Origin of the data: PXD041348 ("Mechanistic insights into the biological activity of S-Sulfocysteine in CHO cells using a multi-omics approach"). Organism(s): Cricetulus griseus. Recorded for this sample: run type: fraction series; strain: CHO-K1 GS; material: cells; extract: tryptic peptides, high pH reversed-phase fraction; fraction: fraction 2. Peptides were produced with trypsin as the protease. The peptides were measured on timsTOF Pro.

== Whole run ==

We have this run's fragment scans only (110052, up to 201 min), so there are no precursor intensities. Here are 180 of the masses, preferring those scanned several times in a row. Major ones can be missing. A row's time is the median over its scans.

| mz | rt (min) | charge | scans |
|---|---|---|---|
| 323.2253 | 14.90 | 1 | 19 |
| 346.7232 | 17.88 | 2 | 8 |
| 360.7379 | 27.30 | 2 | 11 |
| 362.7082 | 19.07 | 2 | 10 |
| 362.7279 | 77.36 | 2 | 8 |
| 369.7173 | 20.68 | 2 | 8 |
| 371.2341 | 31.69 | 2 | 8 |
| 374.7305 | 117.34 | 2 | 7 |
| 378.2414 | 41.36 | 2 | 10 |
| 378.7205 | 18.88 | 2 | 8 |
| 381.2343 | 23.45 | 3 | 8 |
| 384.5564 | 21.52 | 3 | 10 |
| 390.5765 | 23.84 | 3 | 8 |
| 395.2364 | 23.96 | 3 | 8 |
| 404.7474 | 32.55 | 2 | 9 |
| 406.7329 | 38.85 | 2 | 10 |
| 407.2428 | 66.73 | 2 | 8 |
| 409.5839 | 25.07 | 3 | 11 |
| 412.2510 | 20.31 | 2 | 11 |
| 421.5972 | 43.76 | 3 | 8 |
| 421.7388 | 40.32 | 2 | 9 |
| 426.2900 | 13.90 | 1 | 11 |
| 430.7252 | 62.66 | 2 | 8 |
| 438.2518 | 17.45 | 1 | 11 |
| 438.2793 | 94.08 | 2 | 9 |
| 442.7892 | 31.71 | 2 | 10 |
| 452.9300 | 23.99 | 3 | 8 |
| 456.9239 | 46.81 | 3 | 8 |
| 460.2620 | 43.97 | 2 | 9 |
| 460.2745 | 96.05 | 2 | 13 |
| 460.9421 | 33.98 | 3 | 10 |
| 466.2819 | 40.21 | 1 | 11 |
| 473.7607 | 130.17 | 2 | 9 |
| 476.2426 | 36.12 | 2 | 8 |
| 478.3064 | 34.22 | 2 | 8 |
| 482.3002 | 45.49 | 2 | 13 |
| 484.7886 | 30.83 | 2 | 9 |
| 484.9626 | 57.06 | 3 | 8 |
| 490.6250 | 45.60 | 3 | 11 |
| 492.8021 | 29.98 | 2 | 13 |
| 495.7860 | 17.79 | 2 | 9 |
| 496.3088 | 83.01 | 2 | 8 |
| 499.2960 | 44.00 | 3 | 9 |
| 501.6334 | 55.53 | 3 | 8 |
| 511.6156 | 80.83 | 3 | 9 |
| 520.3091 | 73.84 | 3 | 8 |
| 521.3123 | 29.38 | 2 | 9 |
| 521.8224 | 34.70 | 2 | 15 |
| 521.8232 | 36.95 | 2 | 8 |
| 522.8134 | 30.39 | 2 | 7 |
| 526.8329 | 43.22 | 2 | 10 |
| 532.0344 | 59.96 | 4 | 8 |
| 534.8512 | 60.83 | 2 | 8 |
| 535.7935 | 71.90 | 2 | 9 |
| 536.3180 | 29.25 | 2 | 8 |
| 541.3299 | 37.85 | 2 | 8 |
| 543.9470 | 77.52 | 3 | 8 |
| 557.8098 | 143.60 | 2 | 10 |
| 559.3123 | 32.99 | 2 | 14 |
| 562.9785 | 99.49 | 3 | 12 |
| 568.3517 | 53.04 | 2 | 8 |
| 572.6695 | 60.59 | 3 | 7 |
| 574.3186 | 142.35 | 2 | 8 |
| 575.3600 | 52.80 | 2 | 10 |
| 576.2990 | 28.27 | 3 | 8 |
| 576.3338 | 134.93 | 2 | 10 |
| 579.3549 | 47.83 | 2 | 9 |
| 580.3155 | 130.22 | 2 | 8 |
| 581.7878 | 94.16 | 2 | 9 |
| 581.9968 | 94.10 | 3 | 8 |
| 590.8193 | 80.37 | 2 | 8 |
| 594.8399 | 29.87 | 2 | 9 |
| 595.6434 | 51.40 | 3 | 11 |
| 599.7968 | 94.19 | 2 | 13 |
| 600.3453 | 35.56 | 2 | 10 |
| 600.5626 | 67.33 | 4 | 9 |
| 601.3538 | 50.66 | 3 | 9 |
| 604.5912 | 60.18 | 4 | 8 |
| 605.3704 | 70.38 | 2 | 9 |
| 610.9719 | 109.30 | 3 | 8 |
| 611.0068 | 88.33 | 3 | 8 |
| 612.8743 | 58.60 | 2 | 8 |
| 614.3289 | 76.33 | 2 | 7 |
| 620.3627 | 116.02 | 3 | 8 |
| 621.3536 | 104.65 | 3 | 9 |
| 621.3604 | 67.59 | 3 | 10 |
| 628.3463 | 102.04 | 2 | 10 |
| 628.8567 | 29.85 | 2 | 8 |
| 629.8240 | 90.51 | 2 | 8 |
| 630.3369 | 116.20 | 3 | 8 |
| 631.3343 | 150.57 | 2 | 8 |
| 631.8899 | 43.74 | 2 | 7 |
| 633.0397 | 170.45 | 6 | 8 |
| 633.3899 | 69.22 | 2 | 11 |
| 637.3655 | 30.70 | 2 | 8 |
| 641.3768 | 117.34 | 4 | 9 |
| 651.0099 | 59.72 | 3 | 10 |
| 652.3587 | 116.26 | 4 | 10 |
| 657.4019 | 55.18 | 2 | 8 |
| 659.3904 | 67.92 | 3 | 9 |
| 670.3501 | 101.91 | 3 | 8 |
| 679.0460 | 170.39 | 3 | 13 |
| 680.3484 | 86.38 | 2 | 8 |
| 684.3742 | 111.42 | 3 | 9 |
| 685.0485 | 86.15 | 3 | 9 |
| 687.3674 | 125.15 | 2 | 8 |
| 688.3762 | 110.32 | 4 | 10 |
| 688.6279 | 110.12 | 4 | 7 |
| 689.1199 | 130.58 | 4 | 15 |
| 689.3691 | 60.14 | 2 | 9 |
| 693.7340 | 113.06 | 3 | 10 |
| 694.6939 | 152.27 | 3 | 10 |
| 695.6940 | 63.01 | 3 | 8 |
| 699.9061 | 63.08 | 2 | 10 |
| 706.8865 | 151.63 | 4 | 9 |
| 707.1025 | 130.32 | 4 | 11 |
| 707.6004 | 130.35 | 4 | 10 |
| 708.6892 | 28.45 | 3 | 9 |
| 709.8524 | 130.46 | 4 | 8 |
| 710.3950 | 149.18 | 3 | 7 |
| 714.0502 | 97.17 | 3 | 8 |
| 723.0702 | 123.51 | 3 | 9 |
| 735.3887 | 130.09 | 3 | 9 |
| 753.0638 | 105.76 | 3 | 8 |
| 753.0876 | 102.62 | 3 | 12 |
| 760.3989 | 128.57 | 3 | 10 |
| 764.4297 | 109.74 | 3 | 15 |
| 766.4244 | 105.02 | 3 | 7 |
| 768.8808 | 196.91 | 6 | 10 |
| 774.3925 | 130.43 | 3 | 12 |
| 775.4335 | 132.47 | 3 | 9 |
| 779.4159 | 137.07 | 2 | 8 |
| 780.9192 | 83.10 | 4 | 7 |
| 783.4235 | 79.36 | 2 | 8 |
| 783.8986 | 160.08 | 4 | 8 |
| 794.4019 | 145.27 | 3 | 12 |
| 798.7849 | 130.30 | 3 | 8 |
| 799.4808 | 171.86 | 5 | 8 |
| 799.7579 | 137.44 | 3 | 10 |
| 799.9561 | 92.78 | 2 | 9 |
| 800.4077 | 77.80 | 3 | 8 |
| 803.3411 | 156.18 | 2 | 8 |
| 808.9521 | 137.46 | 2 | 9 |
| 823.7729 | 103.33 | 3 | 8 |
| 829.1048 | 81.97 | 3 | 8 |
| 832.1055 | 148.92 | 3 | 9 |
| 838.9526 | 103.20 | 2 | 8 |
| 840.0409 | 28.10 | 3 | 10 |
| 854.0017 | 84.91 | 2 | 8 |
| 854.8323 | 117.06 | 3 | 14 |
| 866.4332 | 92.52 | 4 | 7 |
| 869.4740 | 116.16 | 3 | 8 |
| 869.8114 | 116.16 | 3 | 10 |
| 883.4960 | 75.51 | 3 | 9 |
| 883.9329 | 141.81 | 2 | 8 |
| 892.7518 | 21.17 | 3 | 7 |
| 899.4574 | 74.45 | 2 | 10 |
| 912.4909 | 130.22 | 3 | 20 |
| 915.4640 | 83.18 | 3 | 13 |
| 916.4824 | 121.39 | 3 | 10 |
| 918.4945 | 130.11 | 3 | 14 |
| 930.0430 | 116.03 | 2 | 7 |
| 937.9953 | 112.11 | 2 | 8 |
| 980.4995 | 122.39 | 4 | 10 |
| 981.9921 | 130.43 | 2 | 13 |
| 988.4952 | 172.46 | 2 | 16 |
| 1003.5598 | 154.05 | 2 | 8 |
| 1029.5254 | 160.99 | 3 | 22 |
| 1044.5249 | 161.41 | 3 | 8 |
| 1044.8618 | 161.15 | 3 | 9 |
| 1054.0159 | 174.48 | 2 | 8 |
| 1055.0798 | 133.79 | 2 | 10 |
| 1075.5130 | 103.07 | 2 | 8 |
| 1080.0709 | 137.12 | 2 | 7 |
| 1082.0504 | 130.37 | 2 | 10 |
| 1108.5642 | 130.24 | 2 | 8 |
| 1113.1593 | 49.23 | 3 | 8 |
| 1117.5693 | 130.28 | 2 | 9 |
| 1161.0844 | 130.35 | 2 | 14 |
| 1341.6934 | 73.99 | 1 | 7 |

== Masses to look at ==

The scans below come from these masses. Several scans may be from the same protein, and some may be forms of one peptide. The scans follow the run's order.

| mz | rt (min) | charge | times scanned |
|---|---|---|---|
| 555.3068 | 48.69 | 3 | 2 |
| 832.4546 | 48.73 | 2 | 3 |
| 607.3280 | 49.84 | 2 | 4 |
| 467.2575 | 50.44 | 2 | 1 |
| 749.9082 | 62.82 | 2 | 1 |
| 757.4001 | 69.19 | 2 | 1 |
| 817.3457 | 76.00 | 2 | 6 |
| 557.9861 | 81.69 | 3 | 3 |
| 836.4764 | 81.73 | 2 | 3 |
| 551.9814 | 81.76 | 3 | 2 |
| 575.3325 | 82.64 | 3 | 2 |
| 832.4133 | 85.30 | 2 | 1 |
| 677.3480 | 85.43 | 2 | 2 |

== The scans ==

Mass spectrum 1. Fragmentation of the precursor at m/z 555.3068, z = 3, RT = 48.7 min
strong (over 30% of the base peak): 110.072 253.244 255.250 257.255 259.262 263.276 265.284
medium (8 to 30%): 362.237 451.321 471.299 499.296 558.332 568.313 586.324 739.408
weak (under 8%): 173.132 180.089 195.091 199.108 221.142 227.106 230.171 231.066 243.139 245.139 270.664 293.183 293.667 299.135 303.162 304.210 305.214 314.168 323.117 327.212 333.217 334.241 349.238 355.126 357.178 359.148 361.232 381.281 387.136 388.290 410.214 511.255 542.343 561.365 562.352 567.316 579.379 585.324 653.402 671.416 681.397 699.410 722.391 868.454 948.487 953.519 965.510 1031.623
Interpretation: (tmtpro)-GHSIPEC(cam)QK(tmtpro) (99%)
Protein: Citrate synthase (Cs, A0A9J7F5P3)
What each peak is: 110.072 -> Imm-H, 293.667 -> b3^2, 305.214 -> whole tag, 334.241 -> a1, 362.237 -> b1, 387.136 -> int(PEC(cam)), 451.321 -> y1, 471.299 -> a2, 499.296 -> b2, 558.332 -> a3, 561.365 -> y2-H2O, 562.352 -> y2-NH3, 568.313 -> b3-H2O, 579.379 -> y2, 586.324 -> b3, 671.416 -> a4, 681.397 -> b4-H2O, 699.410 -> b4, 722.391 -> y3-NH3, 739.408 -> y3, 868.454 -> y4, 948.487 -> y5-NH3, 965.510 -> y5

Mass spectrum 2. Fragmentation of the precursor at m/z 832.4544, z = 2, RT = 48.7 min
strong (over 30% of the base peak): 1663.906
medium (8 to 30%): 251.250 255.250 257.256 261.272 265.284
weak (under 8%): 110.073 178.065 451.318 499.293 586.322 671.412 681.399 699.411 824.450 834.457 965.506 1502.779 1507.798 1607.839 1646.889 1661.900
Same neutral mass as scan 1, in a different charge state and at about the same time. The peaks in common include scan 1's b2, b3, b4, y1 and y5.
Interpretation: (tmtpro)-GHSIPEC(cam)QK(tmtpro) (90%)
Protein: Citrate synthase (Cs, A0A9J7F5P3)
What each peak is: 110.073 -> Imm-H, 451.318 -> y1, 499.293 -> b2, 586.322 -> b3, 671.412 -> a4, 681.399 -> b4-H2O, 699.411 -> b4, 965.506 -> y5, 1663.906 -> prec

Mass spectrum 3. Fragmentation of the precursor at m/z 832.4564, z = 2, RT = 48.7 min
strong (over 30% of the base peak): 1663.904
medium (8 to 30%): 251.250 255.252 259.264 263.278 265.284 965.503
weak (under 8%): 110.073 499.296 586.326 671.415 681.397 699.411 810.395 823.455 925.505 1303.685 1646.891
Same neutral mass as scan 1, in a different charge state and at about the same time. The peaks in common include that scan's b2, b3, b4 and y5.
Interpretation: (tmtpro)-GHSIPEC(cam)QK(tmtpro) (90%)
Protein: Citrate synthase (Cs, A0A9J7F5P3)
What each peak is: 110.073 -> Imm-H, 499.296 -> b2, 586.326 -> b3, 671.415 -> a4, 681.397 -> b4-H2O, 699.411 -> b4, 823.455 -> prec-H2O^2, 925.505 -> b6, 965.503 -> y5, 1663.904 -> prec

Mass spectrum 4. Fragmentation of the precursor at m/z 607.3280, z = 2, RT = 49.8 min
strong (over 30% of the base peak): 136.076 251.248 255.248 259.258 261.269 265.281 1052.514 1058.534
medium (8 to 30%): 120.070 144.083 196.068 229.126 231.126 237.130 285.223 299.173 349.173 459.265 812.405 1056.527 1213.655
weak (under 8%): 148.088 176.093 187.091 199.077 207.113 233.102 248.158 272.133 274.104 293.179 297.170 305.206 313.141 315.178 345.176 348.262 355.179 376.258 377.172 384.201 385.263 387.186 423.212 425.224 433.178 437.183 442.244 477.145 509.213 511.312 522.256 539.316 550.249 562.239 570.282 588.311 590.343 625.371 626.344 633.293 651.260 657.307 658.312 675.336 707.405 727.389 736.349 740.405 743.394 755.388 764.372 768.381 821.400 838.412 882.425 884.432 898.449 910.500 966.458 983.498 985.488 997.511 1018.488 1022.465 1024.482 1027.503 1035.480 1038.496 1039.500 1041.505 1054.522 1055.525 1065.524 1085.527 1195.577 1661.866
Interpretation: (tmtpro)-AYSEGINR (90%)
Protein: Citrate synthase (Cs, A0A9J7F5P3)
What each peak is: 136.076 -> Imm-Y, 272.133 -> y2-NH3, 348.262 -> a1, 376.258 -> b1, 442.244 -> y4-NH3, 459.265 -> y4, 511.312 -> a2, 539.316 -> b2, 588.311 -> y5, 626.344 -> b3, 658.312 -> y6-NH3, 675.336 -> y6, 727.389 -> a4, 755.388 -> b4, 812.405 -> b5, 838.412 -> y7, 1213.655 -> prec

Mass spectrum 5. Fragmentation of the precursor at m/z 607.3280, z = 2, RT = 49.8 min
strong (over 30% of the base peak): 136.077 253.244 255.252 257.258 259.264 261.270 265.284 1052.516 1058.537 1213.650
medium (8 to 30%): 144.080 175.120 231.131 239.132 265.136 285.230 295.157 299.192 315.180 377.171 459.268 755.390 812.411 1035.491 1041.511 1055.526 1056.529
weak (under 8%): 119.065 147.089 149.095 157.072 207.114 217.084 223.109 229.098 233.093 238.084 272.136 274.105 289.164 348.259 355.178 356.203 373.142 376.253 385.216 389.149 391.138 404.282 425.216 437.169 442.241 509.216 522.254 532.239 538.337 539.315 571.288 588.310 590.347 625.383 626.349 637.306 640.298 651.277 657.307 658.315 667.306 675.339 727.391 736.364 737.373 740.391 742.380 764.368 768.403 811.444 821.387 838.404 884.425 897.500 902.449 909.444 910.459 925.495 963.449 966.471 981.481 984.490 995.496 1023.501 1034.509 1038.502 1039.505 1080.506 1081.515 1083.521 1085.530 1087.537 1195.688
Same precursor as scan 4 and at about the same time. Recurring here: that scan's b2, b3, b4, b5, y4, y5, y6 and y7.
Interpretation: (tmtpro)-AYSEGINR (99%)
Protein: Citrate synthase (Cs, A0A9J7F5P3)
What each peak is: 136.077 -> Imm-Y, 175.120 -> y1, 272.136 -> y2-NH3, 289.164 -> y2, 348.259 -> a1, 376.253 -> b1, 385.216 -> y3-NH3, 442.241 -> y4-NH3, 459.268 -> y4, 539.315 -> b2, 571.288 -> y5-NH3, 588.310 -> y5, 626.349 -> b3, 658.315 -> y6-NH3, 675.339 -> y6, 727.391 -> a4, 737.373 -> b4-H2O, 755.390 -> b4, 812.411 -> b5, 821.387 -> y7-NH3, 838.404 -> y7, 897.500 -> a6, 925.495 -> b6, 1213.650 -> prec

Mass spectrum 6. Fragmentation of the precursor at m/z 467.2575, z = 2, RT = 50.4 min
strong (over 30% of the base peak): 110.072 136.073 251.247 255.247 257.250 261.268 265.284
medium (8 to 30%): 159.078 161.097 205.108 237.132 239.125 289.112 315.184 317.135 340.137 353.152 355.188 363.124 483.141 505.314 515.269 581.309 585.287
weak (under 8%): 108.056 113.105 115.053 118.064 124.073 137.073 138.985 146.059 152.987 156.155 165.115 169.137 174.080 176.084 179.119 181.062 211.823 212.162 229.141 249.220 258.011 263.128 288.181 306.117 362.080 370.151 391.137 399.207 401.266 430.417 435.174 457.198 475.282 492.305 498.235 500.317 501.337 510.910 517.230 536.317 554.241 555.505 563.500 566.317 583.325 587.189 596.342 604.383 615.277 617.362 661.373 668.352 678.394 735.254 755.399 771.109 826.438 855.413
Interpretation: no confident match

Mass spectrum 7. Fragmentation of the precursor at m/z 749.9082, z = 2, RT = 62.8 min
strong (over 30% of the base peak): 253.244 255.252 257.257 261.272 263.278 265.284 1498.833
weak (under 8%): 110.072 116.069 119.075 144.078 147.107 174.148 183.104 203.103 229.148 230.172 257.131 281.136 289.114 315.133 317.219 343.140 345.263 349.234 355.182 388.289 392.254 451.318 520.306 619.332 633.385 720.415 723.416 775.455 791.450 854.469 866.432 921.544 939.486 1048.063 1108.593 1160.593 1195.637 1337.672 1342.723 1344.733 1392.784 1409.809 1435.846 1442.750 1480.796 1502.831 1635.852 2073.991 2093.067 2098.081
Interpretation: (tmtpro)-SQISSLSSTER (90%)
Protein: Macoilin (Maco1, A0A8C2QPT0)
What each peak is: 281.136 -> y5-H2O^2, 392.254 -> b1, 520.306 -> b2, 633.385 -> b3, 720.415 -> b4, 866.432 -> y8, 1195.637 -> b9

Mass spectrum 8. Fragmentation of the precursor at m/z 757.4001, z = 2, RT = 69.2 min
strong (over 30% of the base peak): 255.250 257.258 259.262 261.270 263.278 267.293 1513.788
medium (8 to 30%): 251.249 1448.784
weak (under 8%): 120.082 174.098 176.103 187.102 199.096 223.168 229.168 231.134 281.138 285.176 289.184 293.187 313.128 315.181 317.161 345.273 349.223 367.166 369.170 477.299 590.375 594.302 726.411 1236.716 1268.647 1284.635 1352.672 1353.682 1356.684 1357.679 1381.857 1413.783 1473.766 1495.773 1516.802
Interpretation: (tmtpro)-TALNSESNFAR (50%)
Protein: Citrate synthase (Cs, A0A9J7F5P3), if the peptide is right
What each peak is: 120.082 -> Imm-F, 477.299 -> b2, 590.375 -> b3, 594.302 -> y5, 1268.647 -> b9, 1513.788 -> prec

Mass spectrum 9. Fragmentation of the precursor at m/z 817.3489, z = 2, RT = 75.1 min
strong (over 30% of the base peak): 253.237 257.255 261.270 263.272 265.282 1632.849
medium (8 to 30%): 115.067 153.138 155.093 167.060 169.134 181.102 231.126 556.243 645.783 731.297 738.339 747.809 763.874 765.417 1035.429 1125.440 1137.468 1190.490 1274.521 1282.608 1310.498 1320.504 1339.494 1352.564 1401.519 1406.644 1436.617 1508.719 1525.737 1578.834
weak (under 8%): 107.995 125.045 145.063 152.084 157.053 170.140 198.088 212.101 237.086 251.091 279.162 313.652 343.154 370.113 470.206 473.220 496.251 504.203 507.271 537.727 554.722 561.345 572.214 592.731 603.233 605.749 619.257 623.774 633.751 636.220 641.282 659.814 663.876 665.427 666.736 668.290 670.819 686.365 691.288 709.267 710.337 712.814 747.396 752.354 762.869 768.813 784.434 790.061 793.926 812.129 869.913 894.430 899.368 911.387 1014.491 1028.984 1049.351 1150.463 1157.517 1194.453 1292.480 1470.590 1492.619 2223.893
Interpretation: no peptide assigned

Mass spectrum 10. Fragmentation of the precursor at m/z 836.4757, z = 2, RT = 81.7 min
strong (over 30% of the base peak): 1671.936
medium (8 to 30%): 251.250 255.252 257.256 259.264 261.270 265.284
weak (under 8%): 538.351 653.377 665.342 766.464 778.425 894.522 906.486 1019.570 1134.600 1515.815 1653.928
Interpretation: (tmtpro)-EGSSIGAIDSK(tmtpro) (90%)
Protein: Citrate synthase (Cs, A0A9J7F5P3)
What each peak is: 538.351 -> y2, 653.377 -> y3, 665.342 -> b4, 766.464 -> y4, 778.425 -> b5, 894.522 -> y6, 906.486 -> b7, 1019.570 -> b8, 1134.600 -> b9, 1671.936 -> prec

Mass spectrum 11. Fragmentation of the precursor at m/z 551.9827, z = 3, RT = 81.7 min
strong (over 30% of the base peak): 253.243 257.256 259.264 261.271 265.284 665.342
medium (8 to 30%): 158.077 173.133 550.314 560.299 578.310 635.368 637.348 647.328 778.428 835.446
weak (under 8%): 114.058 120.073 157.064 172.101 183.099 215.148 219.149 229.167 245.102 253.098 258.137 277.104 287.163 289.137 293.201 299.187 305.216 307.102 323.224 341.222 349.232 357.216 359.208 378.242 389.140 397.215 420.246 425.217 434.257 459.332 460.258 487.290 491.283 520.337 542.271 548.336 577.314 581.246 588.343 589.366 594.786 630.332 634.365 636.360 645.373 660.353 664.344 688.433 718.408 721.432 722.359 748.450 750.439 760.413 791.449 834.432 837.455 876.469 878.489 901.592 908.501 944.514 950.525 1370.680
Compared with scan 10, the neutral mass is about 18.01 Da lighter. Shared peaks include that scan's b4 and b5. Shifted by that mass: scan 10's y2 to 520.337, y3 to 635.368, y4 to 748.450.
Interpretation: (tmtpro)-EGSSIGAIDS(-h2o)K(tmtpro) (65%); alternatively (tmtpro)-EGSSIGAID(-h2o)SK(tmtpro) (20%)
The doubt is over which residue is modified.
Protein: Citrate synthase (Cs, A0A9J7F5P3)
What each peak is, assuming the first: 305.216 -> whole tag, 434.257 -> b1, 491.283 -> b2, 520.337 -> y2, 550.314 -> a3, 560.299 -> b3-H2O, 578.310 -> b3, 635.368 -> y3, 637.348 -> a4, 647.328 -> b4-H2O, 665.342 -> b4, 748.450 -> y4, 760.413 -> b5-H2O, 778.428 -> b5, 835.446 -> b6

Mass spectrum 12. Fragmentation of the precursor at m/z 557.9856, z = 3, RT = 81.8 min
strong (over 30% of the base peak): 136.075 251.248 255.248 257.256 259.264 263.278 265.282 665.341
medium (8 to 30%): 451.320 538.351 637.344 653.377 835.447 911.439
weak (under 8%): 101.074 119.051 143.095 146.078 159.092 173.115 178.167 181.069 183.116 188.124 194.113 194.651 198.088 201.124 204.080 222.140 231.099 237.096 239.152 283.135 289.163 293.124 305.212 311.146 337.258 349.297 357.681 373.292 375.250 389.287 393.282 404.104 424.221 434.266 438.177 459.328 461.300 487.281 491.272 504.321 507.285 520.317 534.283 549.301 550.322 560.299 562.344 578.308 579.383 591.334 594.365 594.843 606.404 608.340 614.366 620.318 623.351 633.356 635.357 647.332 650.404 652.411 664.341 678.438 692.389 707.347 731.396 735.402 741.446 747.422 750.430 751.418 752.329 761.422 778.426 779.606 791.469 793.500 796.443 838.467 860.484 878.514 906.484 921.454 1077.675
Same neutral mass as scan 10, in a different charge state and at about the same time. Recurring here: that scan's b4, b5, b7, y2 and y3.
Interpretation: (tmtpro)-EGSSIGAIDSK(tmtpro) (90%)
Protein: Citrate synthase (Cs, A0A9J7F5P3)
What each peak is: 305.212 -> whole tag, 451.320 -> y1, 538.351 -> y2, 560.299 -> b3-H2O, 578.308 -> b3, 591.334 -> y9^2, 637.344 -> a4, 647.332 -> b4-H2O, 653.377 -> y3, 665.341 -> b4, 750.430 -> a5, 778.426 -> b5, 835.447 -> b6, 906.484 -> b7

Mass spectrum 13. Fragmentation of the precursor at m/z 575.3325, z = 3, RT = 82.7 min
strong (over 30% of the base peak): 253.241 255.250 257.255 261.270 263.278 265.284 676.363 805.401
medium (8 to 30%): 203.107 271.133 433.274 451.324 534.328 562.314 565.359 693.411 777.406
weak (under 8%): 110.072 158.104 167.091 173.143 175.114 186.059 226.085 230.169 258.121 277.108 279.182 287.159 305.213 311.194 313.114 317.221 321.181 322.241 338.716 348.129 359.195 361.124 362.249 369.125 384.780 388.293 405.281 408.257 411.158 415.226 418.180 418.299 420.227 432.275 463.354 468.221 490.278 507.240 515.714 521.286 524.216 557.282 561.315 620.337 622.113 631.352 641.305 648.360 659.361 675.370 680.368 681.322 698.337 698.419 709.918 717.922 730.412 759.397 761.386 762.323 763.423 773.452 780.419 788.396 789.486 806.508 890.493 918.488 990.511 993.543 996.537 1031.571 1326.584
Interpretation: (tmtpro)-QENELLQNK(tmtpro) (99%)
Protein: Macoilin (Maco1, A0A8C2QPT0)
What each peak is: 305.213 -> whole tag, 405.281 -> a1, 433.274 -> b1, 451.324 -> y1, 534.328 -> a2, 562.314 -> b2, 565.359 -> y2, 648.360 -> a3, 676.363 -> b3, 693.411 -> y3, 777.406 -> a4, 789.486 -> y4-NH3, 805.401 -> b4, 806.508 -> y4, 890.493 -> a5, 918.488 -> b5, 1031.571 -> b6

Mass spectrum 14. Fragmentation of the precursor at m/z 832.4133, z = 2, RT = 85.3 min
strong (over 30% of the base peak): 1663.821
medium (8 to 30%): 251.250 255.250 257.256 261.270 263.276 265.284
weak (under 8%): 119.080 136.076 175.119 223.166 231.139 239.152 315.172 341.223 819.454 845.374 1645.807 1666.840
Interpretation: (tmtpro)-ATQVDYSSFADR (60%)
Protein: C2 domain-containing protein 5 (C2cd5, A0A8C2QMG1), if the peptide is right
What each peak is: 136.076 -> Imm-Y, 175.119 -> y1, 819.454 -> b5, 845.374 -> y7, 1663.821 -> prec

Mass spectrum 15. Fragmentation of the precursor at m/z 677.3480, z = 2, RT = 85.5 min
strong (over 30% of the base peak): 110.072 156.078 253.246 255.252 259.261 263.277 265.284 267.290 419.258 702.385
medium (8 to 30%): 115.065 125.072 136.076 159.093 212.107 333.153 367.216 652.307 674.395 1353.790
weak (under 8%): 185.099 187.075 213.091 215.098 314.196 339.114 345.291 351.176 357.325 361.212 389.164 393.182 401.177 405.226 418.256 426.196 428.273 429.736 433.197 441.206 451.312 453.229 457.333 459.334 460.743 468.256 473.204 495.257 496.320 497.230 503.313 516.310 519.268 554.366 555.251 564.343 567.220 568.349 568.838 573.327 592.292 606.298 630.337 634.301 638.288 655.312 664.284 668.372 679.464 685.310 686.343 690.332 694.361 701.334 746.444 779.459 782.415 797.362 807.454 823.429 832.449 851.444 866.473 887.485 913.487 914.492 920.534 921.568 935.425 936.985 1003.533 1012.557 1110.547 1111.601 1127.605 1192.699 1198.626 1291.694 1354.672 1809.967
Interpretation: (tmtpro)-NPWPNVDAH (99%)
Protein: Citrate synthase (Cs, A0A9J7F5P3)
What each peak is: 110.072 -> Imm-H, 156.078 -> y1, 159.093 -> Imm-W, 212.107 -> y4-H2O^2, 419.258 -> b1, 426.196 -> int(PNVD), 441.206 -> y4, 516.310 -> b2, 555.251 -> y5, 634.301 -> y6-H2O, 652.307 -> y6, 674.395 -> a3, 702.385 -> b3, 782.415 -> b4-NH3, 913.487 -> b5, 935.425 -> y8, 1012.557 -> b6, 1110.547 -> b7-NH3, 1198.626 -> b8

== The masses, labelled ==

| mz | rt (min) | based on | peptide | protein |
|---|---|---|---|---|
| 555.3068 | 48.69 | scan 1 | (tmtpro)-GHSIPEC(cam)QK(tmtpro) | Citrate synthase (A0A9J7F5P3) |
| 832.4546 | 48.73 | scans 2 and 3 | (tmtpro)-GHSIPEC(cam)QK(tmtpro) | Citrate synthase (A0A9J7F5P3) |
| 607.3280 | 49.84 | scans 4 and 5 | (tmtpro)-AYSEGINR | Citrate synthase (A0A9J7F5P3) |
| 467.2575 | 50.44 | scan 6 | unassigned | - |
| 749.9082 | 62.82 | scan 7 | (tmtpro)-SQISSLSSTER | Maco1 |
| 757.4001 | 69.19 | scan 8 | (tmtpro)-TALNSESNFAR (uncertain) | Citrate synthase (A0A9J7F5P3), if the peptide is right |
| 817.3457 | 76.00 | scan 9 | unassigned | - |
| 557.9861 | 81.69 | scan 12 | (tmtpro)-EGSSIGAIDSK(tmtpro) | Citrate synthase (A0A9J7F5P3) |
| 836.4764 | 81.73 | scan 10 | (tmtpro)-EGSSIGAIDSK(tmtpro) | Citrate synthase (A0A9J7F5P3) |
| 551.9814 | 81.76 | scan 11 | (tmtpro)-EGSSIGAIDS(-h2o)K(tmtpro) (site uncertain) | Citrate synthase (A0A9J7F5P3) |
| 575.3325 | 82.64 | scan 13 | (tmtpro)-QENELLQNK(tmtpro) | Maco1 |
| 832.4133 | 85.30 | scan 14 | (tmtpro)-ATQVDYSSFADR (uncertain) | C2cd5, if the peptide is right |
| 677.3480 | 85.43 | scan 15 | (tmtpro)-NPWPNVDAH | Citrate synthase (A0A9J7F5P3) |

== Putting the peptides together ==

- Scans 1, 2, 3, 4, 5, 10, 11, 12 and 15: 4 peptides of Citrate synthase (Cs, A0A9J7F5P3). These scans cover residues 95-103, 184-191, 223-233 and 396-404 of its 466 residues. Scan 8 may belong here too.
- Scans 7 and 13: 2 peptides of Macoilin (Maco1, A0A8C2QPT0). These scans cover residues 409-419 and 430-438 of its 664 residues.